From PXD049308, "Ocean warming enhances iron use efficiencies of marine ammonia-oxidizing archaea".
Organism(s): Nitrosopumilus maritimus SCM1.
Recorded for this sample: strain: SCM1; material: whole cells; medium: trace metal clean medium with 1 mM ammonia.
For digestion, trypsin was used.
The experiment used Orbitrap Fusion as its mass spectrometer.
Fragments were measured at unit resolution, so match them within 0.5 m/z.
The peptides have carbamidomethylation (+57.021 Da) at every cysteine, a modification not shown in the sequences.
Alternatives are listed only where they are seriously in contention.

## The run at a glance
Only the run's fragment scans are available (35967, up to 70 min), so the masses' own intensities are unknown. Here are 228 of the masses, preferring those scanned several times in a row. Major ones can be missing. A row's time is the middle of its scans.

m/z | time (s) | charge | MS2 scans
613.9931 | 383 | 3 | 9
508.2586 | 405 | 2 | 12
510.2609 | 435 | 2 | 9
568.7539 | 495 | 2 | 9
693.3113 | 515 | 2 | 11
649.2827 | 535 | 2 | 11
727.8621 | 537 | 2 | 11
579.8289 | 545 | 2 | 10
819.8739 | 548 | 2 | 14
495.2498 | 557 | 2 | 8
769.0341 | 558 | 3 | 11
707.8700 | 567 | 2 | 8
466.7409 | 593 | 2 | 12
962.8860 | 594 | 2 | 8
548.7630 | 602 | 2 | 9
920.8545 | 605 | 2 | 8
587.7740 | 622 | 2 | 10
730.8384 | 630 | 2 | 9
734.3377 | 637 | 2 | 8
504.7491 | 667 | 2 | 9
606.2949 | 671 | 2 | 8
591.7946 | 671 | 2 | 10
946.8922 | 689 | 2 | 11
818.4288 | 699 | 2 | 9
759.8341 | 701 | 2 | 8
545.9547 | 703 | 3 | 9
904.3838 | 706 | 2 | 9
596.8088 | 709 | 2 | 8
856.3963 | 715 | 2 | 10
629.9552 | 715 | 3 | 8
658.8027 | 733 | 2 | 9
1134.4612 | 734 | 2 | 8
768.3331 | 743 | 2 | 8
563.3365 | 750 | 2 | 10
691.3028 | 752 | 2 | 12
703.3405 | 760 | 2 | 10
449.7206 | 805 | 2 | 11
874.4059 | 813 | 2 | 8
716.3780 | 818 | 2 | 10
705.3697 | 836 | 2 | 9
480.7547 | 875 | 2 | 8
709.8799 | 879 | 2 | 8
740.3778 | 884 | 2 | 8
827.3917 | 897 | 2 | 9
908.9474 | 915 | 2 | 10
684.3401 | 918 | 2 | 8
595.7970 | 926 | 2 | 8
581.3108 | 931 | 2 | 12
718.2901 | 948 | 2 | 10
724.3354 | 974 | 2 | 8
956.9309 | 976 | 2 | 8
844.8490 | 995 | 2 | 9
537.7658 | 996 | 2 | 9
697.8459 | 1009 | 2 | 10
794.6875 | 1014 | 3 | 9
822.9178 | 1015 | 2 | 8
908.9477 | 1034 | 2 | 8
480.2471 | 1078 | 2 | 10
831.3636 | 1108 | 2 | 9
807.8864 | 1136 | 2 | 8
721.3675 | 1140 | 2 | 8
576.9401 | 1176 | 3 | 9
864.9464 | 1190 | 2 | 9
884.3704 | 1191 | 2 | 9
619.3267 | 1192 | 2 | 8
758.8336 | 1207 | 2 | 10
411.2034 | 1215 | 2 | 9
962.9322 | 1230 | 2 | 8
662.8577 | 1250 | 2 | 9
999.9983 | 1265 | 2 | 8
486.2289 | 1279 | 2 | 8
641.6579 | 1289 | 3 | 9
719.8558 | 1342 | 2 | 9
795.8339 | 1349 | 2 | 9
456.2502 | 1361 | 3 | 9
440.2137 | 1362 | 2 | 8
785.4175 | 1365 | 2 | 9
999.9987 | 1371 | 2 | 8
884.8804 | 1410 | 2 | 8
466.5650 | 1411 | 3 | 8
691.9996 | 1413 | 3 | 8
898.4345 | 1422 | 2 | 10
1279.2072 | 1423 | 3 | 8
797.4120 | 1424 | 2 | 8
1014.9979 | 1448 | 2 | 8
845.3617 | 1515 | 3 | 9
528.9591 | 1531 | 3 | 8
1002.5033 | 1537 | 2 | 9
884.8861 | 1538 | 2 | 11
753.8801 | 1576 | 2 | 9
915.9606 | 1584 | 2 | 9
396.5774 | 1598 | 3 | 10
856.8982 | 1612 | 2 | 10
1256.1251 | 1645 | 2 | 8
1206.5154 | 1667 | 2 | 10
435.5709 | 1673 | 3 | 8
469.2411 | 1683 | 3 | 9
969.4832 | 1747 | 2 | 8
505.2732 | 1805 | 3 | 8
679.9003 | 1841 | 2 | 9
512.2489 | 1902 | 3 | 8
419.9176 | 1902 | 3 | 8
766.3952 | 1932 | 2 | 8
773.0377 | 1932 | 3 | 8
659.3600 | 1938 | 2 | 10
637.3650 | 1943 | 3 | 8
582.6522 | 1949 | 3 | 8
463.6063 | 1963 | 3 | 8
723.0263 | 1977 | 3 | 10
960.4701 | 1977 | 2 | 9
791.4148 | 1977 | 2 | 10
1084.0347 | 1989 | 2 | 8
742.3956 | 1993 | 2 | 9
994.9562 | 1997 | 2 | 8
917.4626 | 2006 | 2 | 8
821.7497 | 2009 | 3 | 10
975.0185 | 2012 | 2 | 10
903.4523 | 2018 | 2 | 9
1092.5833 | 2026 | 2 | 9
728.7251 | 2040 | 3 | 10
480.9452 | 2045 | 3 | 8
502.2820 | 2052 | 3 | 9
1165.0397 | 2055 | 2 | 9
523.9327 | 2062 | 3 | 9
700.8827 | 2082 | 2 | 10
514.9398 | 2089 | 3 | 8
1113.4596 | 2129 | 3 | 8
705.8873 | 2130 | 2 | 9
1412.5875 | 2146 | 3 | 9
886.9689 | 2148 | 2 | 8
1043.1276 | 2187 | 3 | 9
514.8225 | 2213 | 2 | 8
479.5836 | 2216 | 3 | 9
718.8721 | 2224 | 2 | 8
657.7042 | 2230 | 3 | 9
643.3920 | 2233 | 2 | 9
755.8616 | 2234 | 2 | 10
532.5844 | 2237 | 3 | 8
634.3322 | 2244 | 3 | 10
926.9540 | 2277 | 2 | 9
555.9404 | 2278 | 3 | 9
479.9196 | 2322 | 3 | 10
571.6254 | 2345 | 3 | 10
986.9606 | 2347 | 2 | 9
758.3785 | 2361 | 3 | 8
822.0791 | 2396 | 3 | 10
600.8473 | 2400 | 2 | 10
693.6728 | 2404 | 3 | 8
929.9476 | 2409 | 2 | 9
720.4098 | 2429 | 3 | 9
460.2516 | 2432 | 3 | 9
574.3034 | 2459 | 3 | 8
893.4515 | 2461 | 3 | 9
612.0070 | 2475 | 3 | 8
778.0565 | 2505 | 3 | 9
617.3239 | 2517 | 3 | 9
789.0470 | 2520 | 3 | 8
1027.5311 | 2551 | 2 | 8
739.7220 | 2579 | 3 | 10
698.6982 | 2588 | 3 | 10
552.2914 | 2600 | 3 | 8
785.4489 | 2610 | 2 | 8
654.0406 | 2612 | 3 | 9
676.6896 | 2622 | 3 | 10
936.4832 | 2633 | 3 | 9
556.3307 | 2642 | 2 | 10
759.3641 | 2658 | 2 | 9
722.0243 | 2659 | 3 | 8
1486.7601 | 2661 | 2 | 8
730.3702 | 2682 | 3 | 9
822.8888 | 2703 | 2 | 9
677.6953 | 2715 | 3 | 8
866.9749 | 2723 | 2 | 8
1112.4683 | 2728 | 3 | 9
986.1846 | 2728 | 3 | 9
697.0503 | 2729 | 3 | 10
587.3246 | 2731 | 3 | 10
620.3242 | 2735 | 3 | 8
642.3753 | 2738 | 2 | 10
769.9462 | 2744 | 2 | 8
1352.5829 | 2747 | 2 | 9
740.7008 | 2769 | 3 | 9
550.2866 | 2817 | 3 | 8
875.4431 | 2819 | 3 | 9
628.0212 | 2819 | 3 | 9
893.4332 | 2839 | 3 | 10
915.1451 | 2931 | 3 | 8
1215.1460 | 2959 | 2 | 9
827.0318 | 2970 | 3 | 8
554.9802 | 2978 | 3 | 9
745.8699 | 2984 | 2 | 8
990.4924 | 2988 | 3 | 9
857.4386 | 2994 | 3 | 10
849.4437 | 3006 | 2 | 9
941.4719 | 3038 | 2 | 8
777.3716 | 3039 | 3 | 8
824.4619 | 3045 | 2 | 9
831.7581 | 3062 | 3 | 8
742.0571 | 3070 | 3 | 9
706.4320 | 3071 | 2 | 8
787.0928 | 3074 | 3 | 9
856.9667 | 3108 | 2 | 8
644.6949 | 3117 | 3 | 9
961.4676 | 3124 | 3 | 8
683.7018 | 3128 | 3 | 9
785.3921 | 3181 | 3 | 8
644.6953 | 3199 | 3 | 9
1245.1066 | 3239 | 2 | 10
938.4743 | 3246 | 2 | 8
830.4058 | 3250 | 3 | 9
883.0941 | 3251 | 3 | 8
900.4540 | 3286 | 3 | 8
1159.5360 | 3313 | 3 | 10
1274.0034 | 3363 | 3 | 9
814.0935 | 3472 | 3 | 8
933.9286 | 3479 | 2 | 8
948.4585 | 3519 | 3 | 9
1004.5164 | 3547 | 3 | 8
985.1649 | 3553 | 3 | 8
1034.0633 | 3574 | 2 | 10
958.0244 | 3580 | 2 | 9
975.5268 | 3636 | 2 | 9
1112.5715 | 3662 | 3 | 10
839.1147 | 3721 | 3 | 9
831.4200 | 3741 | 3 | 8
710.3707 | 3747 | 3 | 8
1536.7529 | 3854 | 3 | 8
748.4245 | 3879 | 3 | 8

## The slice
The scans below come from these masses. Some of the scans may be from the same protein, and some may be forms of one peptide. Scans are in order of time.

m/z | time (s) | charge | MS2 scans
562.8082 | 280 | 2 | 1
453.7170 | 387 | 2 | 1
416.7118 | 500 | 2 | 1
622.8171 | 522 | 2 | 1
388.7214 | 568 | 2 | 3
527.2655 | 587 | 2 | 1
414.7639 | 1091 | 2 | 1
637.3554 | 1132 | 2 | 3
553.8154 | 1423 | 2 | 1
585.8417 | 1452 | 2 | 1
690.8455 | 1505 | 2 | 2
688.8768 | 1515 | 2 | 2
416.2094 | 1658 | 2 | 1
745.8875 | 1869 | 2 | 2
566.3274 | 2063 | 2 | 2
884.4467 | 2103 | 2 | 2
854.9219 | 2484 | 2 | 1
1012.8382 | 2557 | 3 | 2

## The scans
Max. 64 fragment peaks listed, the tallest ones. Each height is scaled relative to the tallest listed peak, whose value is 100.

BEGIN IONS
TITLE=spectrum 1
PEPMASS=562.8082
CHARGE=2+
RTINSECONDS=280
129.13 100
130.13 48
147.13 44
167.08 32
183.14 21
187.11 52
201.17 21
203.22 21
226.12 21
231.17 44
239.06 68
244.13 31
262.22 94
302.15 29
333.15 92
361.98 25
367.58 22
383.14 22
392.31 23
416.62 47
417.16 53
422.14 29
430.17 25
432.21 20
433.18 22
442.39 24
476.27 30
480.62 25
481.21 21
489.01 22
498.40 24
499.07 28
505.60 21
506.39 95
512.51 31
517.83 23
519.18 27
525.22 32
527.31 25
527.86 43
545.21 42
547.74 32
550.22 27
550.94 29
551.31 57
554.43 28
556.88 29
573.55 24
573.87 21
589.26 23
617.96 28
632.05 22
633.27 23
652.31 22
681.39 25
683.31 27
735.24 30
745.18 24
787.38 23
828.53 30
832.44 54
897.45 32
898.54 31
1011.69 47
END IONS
Proposed peptides:
- INDKEHQLK	fairly high, 90%
Ions assigned: y1-H2O 129.13 | y8^2+ 506.39 | y8 1011.69 | y1 147.13 | y4 525.22 | y7 897.45

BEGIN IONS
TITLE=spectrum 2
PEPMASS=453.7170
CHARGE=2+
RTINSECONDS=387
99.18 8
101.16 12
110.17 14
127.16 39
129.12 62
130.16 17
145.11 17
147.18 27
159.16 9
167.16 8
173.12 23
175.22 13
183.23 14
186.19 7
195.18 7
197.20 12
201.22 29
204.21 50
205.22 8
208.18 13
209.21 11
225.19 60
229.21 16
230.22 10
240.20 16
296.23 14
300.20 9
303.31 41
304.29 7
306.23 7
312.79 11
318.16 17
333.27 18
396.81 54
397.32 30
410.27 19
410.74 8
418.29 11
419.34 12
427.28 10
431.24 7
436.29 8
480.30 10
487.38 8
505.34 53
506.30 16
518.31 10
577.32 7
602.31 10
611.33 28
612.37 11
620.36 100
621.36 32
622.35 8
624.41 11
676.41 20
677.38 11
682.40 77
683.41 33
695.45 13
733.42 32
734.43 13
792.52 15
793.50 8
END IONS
Proposed peptides:
- GDLDSDVGK with an M+1 precursor	fairly high, 90%
- SHAMTGFR	very low, 5%
Ions assigned, assuming the first: y6 620.36 | y1-H2O 129.12 | y5 505.34 | y2 204.21 | y3 303.31 | y6 iso1 621.36 | y7 733.42 | y1 147.18 | b2 173.12 | a2 145.11 | y5 iso1 506.30 | y7 iso1 734.43 | y4 418.29 | y6-H2O 602.31 | y2-H2O 186.19

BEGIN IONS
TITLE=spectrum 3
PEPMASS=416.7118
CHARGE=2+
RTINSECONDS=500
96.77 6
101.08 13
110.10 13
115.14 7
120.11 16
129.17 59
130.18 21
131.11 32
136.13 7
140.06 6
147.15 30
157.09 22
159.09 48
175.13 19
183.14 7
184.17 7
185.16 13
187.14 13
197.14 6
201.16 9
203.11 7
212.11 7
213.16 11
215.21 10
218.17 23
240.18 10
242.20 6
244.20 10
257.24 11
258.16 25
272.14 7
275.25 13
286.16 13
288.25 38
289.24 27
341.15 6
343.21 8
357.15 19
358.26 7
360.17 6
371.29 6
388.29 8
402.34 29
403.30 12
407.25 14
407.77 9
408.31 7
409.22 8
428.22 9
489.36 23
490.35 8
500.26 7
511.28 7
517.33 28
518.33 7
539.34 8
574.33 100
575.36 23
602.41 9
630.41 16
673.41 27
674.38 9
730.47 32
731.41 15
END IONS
Proposed peptides:
- SDINDLR	fairly high, 90%
Ions assigned: y2 or a3 288.25 | y4 517.33 | y1-H2O 157.09 | y1 or a2 175.13 | y5 630.41 | b2-H2O 185.16 | prec-H2O^2+ 407.77 | y4 iso1 518.33 | b2 203.11 | y4-NH3 500.26

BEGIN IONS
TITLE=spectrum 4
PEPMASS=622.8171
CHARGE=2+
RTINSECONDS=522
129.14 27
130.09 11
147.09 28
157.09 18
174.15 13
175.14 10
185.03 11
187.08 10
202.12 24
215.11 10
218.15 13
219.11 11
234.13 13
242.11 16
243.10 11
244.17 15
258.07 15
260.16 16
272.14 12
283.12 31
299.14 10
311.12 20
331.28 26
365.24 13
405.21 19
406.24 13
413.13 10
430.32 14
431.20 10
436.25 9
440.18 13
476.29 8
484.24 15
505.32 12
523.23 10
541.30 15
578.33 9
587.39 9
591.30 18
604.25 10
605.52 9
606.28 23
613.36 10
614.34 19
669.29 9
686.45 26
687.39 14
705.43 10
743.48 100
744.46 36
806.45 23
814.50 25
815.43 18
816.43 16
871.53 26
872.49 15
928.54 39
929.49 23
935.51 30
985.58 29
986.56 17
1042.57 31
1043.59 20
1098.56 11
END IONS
Proposed peptides:
- NSGGGGAGGAQ(+0.98)VALK	very low, 35%
- N(+0.98)SGGGGAGGAQVALK	very low, 30%
- another sequence or form	very low, 35%
Ions assigned, assuming the first: y8 744.46 | b13 985.58 | y1 147.09 | y1-H2O 129.14 | b10 686.45 | y3 331.28 | b2 202.12 | y11 929.49 | y13 1043.59 | y12 986.56 | b3-NH3 242.11 | y2 260.16 | b8-NH3 or y5-H2O 541.30 | b7-NH3 484.24 | y10 872.49 | y4 430.32 | a2 174.15 | b2-NH3 185.03 | b14 1098.56 | b6-NH3 413.13 | y6-NH3 613.36 | b4-NH3 299.14 | b10-NH3 669.29

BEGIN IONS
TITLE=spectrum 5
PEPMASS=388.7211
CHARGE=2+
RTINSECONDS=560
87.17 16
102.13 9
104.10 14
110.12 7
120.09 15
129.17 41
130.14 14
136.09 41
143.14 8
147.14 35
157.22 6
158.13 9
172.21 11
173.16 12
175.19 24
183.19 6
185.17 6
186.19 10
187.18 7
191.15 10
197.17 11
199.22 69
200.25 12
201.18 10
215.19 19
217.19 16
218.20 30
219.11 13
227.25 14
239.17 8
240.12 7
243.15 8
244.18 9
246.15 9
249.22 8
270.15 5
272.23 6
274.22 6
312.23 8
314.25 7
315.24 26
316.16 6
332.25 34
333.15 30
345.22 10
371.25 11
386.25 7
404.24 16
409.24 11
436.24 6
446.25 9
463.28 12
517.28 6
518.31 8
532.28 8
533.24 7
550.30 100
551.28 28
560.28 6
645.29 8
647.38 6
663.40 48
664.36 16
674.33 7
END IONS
Proposed peptides:
- ILSMNAK	high, 99%
Ions assigned: y5 550.30 | a2 199.22 | y6 663.40 | y1-H2O 129.17 | y1 147.14 | y3 332.25 | y2 218.20 | y5 iso1 551.28 | y3-NH3 315.24 | y6 iso1 664.36 | imm M 104.10 | b2 227.25 | y4 463.28 | y4-NH3 446.25 | y5-H2O 532.28

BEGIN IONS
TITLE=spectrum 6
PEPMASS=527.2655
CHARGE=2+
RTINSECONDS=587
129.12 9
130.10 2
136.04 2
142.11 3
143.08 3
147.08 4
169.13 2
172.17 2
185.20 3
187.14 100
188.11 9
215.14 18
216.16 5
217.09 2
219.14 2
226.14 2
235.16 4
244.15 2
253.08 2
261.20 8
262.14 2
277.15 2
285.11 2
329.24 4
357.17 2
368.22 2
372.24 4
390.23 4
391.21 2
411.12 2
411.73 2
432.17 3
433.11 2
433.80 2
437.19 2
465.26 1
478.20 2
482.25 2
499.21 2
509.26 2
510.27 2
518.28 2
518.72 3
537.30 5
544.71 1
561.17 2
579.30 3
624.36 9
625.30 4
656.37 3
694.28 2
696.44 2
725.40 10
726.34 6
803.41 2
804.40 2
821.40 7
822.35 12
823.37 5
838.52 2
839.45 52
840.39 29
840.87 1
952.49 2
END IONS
Proposed peptides:
- TINTSFENK	high, 99%
Ions assigned: a2 187.14 | y7 839.45 | y7 iso1 840.39 | b2 215.14 | y7-NH3 822.35 | y6 725.40 | y1-H2O 129.12 | y5 624.36 | y2 261.20 | y7-H2O 821.40 | y6 iso1 726.34 | y7-NH3 iso1 823.37 | y4 537.30 | b3 329.24 | y3 390.23 | y3-H2O 372.24 | y1 147.08 | y5 iso1 625.30 | prec-H2O^2+ 518.28 | y2-NH3 244.15

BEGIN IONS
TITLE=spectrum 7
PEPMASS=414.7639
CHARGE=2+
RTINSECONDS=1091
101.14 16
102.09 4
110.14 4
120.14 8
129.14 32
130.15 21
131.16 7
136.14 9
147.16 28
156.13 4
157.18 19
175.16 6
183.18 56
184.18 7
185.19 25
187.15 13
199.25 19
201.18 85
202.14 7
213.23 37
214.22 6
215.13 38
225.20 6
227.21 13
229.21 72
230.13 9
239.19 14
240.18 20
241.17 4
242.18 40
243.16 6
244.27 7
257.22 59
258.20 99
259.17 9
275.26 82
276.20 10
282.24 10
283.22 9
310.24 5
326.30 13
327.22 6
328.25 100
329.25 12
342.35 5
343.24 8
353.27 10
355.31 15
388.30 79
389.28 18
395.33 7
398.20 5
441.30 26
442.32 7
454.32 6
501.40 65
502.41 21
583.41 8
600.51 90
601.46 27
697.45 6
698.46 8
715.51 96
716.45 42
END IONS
Proposed peptides:
- LDVLIQK	high, 99%
Ions assigned: b3 328.25 | y6 715.51 | y5 600.51 | a2 201.18 | y2 275.26 | y3 388.30 | b2 229.21 | y4 501.40 | y2-H2O 257.22 | y6 iso1 716.45 | y1-H2O 129.14 | y1 147.16 | y5 iso1 601.46 | b4 441.30 | y4 iso1 502.41 | y3 iso1 389.28 | y5-NH3 583.41 | y6-NH3 698.46 | b4 iso1 442.32 | y6-H2O 697.45 | b3-H2O 310.24

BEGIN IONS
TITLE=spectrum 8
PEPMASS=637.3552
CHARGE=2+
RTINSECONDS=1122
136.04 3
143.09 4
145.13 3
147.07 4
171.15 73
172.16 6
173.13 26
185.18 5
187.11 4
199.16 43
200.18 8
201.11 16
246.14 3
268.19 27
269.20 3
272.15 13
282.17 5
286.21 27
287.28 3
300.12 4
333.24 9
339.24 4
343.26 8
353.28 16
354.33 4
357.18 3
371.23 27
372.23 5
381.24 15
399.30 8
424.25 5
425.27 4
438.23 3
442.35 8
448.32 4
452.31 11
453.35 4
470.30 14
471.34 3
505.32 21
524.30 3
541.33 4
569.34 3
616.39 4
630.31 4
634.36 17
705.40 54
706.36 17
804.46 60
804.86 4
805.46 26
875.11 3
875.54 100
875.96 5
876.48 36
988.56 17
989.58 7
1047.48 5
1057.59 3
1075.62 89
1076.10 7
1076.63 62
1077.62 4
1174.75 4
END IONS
Proposed peptides:
- VVSIAVAEGDSVK	high, 99%
Ions assigned: y9 875.54 | y11 1075.62 | a2 171.15 | y8 804.46 | y7 705.40 | b2 199.16 | b3 286.21 | a4 371.23 | b3-H2O 268.19 | y5 505.32 | y7 iso1 706.36 | y6 634.36 | y10 988.56 | y7^2+ 353.28 | b4-H2O 381.24 | b5 470.30 | b5-H2O 452.31 | y3 333.24 | b4 399.30 | a5 442.35 | y10 iso1 989.58 | y12 1174.75 | y1 147.07 | y4 448.32 | y6-H2O 616.39 | b5 iso1 471.34 | y2 246.14 | b6 569.34 | y9^2+ 438.23 | y11-H2O 1057.59

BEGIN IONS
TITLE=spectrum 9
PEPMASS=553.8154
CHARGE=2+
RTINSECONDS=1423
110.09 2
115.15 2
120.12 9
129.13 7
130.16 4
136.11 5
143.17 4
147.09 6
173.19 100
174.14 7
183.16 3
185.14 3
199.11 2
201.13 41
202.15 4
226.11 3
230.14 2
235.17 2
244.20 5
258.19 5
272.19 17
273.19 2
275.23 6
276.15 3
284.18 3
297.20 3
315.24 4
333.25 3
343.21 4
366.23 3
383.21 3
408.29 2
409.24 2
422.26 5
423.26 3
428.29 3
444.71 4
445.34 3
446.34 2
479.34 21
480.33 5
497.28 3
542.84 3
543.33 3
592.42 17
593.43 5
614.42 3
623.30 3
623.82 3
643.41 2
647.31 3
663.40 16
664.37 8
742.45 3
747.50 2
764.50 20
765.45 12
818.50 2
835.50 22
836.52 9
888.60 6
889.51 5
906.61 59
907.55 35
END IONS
Proposed peptides:
- SIAATALGFQK	high, 99%
Ions assigned: a2 173.19 | y9 906.61 | b2 201.13 | y9 iso1 907.55 | y8 835.50 | y4 479.34 | y7 764.50 | y5 592.42 | b3 272.19 | y6 663.40 | y7 iso1 765.45 | imm F 120.12 | y8 iso1 836.52 | y6 iso1 664.37 | y1-H2O 129.13 | y1 147.09 | y2 275.23 | y9-H2O 888.60 | y4 iso1 480.33 | a3 244.20 | y2-NH3 258.19 | y3 422.26 | y5 iso1 593.43 | a4 315.24 | b4 343.21 | b2-H2O 183.16 | b6-H2O 497.28 | y7-NH3 747.50 | y8-NH3 818.50

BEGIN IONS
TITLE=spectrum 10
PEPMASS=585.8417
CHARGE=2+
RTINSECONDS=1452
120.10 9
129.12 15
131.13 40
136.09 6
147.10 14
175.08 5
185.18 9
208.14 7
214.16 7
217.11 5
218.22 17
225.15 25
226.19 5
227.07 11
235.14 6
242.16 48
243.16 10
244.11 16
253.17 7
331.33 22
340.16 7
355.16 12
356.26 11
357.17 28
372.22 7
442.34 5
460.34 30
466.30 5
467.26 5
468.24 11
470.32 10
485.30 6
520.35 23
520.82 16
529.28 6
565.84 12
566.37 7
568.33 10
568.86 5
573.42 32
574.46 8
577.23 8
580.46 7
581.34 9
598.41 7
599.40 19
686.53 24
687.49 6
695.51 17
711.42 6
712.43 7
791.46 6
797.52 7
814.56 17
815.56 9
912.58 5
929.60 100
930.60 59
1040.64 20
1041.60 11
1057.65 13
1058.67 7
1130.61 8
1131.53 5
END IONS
Proposed peptides:
- LQDQIIEIAK	high, 99%
Ions assigned: y8 929.60 | y8 iso1 930.60 | b2 242.16 | y5 573.42 | y4 460.34 | b3 357.17 | b2-NH3 225.15 | y6 686.53 | y9-H2O^2+ 520.35 | y3 331.33 | y9-NH3 1040.64 | y7 814.56 | y2 218.22 | y1-H2O 129.12 | y1 147.10 | y9 1057.65 | b4-NH3 468.24 | y9-NH3 iso1 1041.60 | y7 iso1 815.56 | b5-NH3 581.34 | prec-H2O^2+ 577.23 | y5 iso1 574.46 | a2 214.16 | b5 598.41 | b3-NH3 340.16 | b5-H2O 580.46 | y7-NH3 797.52 | y9 iso1 1058.67 | y6 iso1 687.49 | b4 485.30 | y9^2+ 529.28 | b6 711.42 | y8-NH3 912.58 | y4-H2O 442.34

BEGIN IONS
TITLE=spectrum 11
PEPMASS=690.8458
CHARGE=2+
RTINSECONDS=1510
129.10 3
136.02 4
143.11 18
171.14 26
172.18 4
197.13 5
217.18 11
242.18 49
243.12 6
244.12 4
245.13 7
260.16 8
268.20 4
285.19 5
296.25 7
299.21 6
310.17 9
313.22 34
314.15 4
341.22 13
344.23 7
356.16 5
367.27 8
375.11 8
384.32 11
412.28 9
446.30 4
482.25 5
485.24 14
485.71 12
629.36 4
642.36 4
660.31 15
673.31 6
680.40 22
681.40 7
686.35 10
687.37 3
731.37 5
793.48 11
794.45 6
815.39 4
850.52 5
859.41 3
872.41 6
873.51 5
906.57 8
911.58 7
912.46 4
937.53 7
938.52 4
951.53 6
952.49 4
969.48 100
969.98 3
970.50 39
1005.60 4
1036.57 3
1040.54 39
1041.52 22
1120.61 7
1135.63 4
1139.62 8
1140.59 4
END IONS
Proposed peptides:
- GLAVAPGEGFGDYK	high, 99%
Ions assigned: y9 969.48 | b3 242.18 | y10 1040.54 | a4 313.22 | b2 171.14 | y10 iso1 1041.52 | a2 143.11 | y9^2+ 485.24 | b4 341.22 | a5 384.32 | y6 686.35 | y2 310.17 | b5 412.28 | y11 1139.62 | y8 872.41 | y9-H2O 951.53 | y4 482.25 | y11 iso1 1140.59 | y7 815.39 | imm Y 136.02 | y5 629.36 | y1-H2O 129.10 | y6 iso1 687.37

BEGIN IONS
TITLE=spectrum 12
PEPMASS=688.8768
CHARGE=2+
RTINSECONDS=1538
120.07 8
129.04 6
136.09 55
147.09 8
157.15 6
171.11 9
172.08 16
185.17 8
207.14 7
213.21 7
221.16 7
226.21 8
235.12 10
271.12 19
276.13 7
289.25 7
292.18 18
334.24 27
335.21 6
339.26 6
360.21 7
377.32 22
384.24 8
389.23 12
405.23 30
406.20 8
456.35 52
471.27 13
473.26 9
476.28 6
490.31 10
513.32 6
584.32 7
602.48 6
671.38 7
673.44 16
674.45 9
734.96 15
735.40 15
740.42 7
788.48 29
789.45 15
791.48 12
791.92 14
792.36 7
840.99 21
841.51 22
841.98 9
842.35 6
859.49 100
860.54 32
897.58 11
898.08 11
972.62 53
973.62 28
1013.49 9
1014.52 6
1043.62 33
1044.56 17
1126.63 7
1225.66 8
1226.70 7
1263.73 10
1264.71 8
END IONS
Proposed peptides:
- IGYAIADANVIEK	high, 99%
Ions assigned: y8 859.49 | imm Y 136.09 | y9 972.62 | y10 1043.62 | y8 iso1 860.54 | b4 405.23 | y7 788.48 | y9 iso1 973.62 | b3 334.24 | y8-H2O 841.51 | a4 377.32 | y10 iso1 1044.56 | y6 673.44 | y7 iso1 789.45 | y4-NH3 471.27 | y3 389.23 | y12 1263.73 | a5 490.31 | b2 171.11 | y6 iso1 674.45 | b4 iso1 406.20 | y12 iso1 1264.71 | y1 147.09 | y5-H2O 584.32 | y2 276.13 | y5 602.48 | y10-H2O^2+ 513.32

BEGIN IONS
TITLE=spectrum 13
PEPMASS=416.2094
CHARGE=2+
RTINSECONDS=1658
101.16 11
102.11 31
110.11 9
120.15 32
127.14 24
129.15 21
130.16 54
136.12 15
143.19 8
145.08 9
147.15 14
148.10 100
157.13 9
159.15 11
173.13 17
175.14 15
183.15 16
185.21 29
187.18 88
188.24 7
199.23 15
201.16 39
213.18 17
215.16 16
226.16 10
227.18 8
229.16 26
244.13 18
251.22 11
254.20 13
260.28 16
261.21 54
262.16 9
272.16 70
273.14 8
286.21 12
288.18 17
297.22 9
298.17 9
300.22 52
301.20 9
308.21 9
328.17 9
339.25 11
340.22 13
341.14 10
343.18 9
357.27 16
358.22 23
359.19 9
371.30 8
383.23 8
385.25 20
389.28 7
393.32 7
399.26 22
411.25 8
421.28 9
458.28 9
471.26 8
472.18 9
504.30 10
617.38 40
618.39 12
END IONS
Proposed peptides:
- GDVIADLE	high, 99%
Ions assigned: y1 148.10 | b3 272.16 | y2 261.21 | y3-H2O 358.22 | b4 385.25 | a3 244.13 | b2 173.13 | b3-H2O 254.20 | a2 145.08

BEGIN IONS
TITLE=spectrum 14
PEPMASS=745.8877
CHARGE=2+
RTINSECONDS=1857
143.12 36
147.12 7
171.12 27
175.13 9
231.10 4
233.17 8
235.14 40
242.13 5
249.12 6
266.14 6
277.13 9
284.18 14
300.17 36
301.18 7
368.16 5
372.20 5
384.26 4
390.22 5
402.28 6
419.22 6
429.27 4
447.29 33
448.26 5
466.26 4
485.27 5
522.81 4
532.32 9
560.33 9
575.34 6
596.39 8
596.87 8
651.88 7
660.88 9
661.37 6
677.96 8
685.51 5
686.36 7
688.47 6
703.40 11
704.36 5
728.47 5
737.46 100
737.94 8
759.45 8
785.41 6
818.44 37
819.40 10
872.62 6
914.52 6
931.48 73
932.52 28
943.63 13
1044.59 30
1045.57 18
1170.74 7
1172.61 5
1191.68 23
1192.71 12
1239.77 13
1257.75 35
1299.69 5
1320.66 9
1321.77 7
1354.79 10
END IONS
Proposed peptides:
- GIEFILDQQYHK	high, 99%
Ions assigned: y7 931.48 | y6 818.44 | b3 300.17 | a2 143.12 | y3 or b4 447.29 | y8 1044.59 | y7 iso1 932.52 | b2 171.12 | y9 1191.68 | y8 iso1 1045.57 | y2 284.18 | y9 iso1 1192.71 | y5 703.40 | y6 iso1 819.40 | b5 560.33 | y10 1320.66 | y10^2+ 660.88 | a5 532.32 | y9^2+ 596.39 | y10 iso1 1321.77 | y1 147.12 | y10-H2O^2+ 651.88 | y5-NH3 686.36 | a4 419.22 | y7-NH3 914.52 | y4 575.34 | y2-H2O 266.14 | y5 iso1 704.36 | y8^2+ 522.81 | y7^2+ 466.26

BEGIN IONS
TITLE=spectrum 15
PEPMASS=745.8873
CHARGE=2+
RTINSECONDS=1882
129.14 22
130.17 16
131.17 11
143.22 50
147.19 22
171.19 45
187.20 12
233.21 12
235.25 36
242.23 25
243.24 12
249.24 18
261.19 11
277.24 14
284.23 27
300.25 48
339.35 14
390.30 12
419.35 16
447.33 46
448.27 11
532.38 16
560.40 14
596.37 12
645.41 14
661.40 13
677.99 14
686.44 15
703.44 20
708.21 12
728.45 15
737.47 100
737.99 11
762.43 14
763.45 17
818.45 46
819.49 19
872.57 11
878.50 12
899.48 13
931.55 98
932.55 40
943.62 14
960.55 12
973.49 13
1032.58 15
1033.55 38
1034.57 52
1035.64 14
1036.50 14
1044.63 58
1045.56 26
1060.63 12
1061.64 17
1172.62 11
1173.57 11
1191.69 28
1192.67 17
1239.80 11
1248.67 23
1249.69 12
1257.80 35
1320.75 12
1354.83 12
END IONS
The same precursor as scan 14 and at about the same time. The peaks in common include that scan's y2, y5, y6, y7, y8, y9, y9^2+ and y10.
Proposed peptides:
- GIEFILDQQYHK	high, 99%
Ions assigned: y7 931.55 | y8 1044.63 | a2 143.22 | b3 300.25 | y3 or b4 447.33 | y6 818.45 | b2 171.19 | y7 iso1 932.55 | y9 1191.69 | y2 284.23 | y8 iso1 1045.56 | y1-H2O 129.14 | y1 147.19 | y5 703.44 | y6 iso1 819.49 | y9 iso1 1192.67 | a4 419.35 | a5 532.38 | y5-NH3 686.44 | b5 560.40 | b8-NH3 899.48 | y10 1320.75 | y9^2+ 596.37

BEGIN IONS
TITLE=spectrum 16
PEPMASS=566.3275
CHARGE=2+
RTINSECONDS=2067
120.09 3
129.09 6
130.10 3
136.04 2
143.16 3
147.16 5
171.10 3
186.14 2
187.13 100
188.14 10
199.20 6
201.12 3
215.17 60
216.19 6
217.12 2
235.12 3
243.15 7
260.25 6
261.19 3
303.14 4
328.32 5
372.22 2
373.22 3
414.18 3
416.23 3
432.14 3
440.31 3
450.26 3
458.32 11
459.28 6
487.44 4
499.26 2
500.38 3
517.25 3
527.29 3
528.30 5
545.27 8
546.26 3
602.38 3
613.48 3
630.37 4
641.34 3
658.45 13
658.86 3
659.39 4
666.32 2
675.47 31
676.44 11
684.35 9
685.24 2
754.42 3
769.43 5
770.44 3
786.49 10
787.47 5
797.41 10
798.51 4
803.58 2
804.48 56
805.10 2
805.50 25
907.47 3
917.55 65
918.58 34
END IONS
Proposed peptides:
- TLIEGMNILK	high, 99%
Ions assigned: a2 187.13 | y8 917.55 | b2 215.17 | y7 804.48 | y8 iso1 918.58 | y6 675.47 | y6-NH3 658.45 | y6 iso1 676.44 | y7-H2O 786.49 | y2 260.25 | y1 147.16 | b3 328.32 | y4 487.44

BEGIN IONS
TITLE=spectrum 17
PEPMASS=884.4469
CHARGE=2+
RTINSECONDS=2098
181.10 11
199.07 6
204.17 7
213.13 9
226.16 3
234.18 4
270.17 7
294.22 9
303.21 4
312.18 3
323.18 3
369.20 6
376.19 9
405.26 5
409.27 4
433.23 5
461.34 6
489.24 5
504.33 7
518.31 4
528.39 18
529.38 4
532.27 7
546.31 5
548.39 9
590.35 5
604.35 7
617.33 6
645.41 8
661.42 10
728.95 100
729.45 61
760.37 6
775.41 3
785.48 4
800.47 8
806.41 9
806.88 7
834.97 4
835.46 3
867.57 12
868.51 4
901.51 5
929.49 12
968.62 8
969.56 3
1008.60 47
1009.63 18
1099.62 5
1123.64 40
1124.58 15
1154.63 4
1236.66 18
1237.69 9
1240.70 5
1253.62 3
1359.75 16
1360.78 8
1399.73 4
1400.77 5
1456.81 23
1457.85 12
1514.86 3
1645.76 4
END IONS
Proposed peptides:
- VGPDYIDPSYLSNISK	high, 99%
Ions assigned: y9 1008.60 | y10 1123.64 | y11 1236.66 | y9 iso1 1009.63 | y10 iso1 1124.58 | y6 661.42 | y5 548.39 | y14^2+ or y7-H2O 806.41 | y11 iso1 1237.69 | b6 645.41 | a5 504.33 | b5 532.27 | b4 369.20 | y4 461.34 | b7 760.37 | a6 617.33 | y2 234.18 | y15^2+ 834.97 | y12 1399.73 | a3 226.16 | y13 1514.86

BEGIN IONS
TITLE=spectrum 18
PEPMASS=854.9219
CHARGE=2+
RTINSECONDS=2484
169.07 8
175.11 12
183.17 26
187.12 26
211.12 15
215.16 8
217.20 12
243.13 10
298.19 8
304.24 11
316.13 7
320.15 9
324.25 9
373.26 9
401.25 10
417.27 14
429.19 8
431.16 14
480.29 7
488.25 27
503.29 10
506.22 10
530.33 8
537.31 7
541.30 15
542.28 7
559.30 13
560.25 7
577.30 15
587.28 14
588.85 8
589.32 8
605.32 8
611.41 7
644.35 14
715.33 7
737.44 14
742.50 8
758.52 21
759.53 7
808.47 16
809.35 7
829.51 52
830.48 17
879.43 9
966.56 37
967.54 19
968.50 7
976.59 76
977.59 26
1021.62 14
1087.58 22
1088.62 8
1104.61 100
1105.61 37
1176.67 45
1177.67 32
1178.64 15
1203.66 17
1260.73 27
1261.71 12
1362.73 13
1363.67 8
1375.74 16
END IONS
Proposed peptides:
- EGFDGVQFANNILER	high, 99%
Ions assigned: y9 1104.61 | y8 976.59 | y7 829.51 | y9 iso1 1105.61 | y11 1260.73 | b5-H2O 488.25 | b2 187.12 | y8 iso1 977.59 | y9-NH3 1087.58 | y6 758.52 | y10 1203.66 | y7 iso1 830.48 | y12 1375.74 | a6 577.30 | y5 644.35 | y3 417.27 | b4-H2O 431.16 | b6-H2O 587.28 | y1 175.11 | y11 iso1 1261.71 | y2 304.24 | b5 506.22 | b2-H2O 169.07 | y9-NH3 iso1 1088.62 | b6 605.32 | y4 530.33 | b7-H2O 715.33 | b3-H2O 316.13 | y6 iso1 759.53

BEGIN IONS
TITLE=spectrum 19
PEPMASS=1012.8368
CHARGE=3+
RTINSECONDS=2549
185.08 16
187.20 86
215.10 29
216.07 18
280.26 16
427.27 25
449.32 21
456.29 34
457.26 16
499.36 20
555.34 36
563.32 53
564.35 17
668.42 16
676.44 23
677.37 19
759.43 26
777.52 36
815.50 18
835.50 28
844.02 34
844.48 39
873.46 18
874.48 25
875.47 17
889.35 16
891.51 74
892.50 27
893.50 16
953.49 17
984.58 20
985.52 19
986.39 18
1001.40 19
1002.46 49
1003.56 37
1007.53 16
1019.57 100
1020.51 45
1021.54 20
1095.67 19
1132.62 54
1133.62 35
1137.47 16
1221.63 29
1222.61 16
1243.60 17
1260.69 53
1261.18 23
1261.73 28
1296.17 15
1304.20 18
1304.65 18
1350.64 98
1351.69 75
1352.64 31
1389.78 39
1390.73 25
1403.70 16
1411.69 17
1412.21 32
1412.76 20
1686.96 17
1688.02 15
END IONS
Proposed peptides:
- TINTSFENKWEPSIEQIQNTINSNTK	high, 99%
Ions assigned: y9 1019.57 | b11 1350.64 | a2 187.20 | b11 iso1 1351.69 | y8 891.51 | y10 1132.62 | y11 1260.69 | y5 563.32 | y9 iso1 1020.51 | y12 1389.78 | y7 777.52 | y10 iso1 1133.62 | y15^2+ 844.02 | b2 215.10 | b10 1221.63 | y8 iso1 892.50 | y8-NH3 874.48 | y12 iso1 1390.73 | y6 676.44 | y4 449.32 | b5-H2O 499.36 | y22^2+ 1304.20 | b14-H2O^2+ 815.50 | y8-H2O 873.46 | y5 iso1 564.35 | y15 1686.96 | y24^2+ 1411.69 | y8-NH3 iso1 875.47 | y11-NH3 1243.60 | b8-H2O or b15^2+ 889.35 | b10 iso1 1222.61 | y15 iso1 1688.02

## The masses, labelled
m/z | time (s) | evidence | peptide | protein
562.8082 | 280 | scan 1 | INDKEHQLK | Biotin/lipoyl attachment domain-containing protein (A9A342)
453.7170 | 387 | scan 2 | GDLDSDVGK with an M+1 precursor | fusA
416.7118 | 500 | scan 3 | SDINDLR | Aminotransferase (A9A229)
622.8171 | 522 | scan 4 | NSGGGGAGGAQ(+0.98)VALK (only a guess) | Biotin/lipoyl attachment domain-containing protein (A9A342), if the peptide is right
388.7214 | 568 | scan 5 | ILSMNAK | Biotin/lipoyl attachment domain-containing protein (A9A342)
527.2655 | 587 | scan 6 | TINTSFENK | Aminotransferase (A9A229)
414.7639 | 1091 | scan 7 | LDVLIQK | Aminotransferase (A9A229)
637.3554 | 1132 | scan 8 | VVSIAVAEGDSVK | Biotin/lipoyl attachment domain-containing protein (A9A342)
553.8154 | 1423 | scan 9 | SIAATALGFQK | cbiA
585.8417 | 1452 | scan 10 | LQDQIIEIAK | Aminotransferase (A9A229)
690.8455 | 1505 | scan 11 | GLAVAPGEGFGDYK | Aminotransferase (A9A229)
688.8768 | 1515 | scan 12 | IGYAIADANVIEK | Aminotransferase (A9A229)
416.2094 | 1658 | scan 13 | GDVIADLE | Biotin/lipoyl attachment domain-containing protein (A9A342)
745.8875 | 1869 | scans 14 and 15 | GIEFILDQQYHK | Biotin/lipoyl attachment domain-containing protein (A9A342)
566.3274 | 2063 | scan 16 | TLIEGMNILK | Aminotransferase (A9A229)
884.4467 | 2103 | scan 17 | VGPDYIDPSYLSNISK | cbiA
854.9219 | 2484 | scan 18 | EGFDGVQFANNILER | Aminotransferase (A9A229)
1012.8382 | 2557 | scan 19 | TINTSFENKWEPSIEQIQNTINSNTK | Aminotransferase (A9A229)

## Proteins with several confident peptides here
- Scans 1, 5, 8, 13, 14 and 15: 5 peptides of Biotin/lipoyl attachment domain-containing protein (Nmar_0274, A9A342). These scans cover residues 29-56, 112-124 and 163-170 of its 170 residues. Scan 4 may belong here too.
- Scans 3, 6, 7, 10, 11, 12, 16, 18 and 19: 9 peptides of Aminotransferase (Nmar_0546, A9A229). These scans cover residues 2-8, 217-242, 261-270, 318-330, 369-375, 399-427 and 440-449 of its 456 residues.
- Scans 9 and 17: 2 peptides of Cobyrinate a,c-diamide synthase (cbiA, A9A118). These scans cover residues 40-55 and 128-138 of its 450 residues.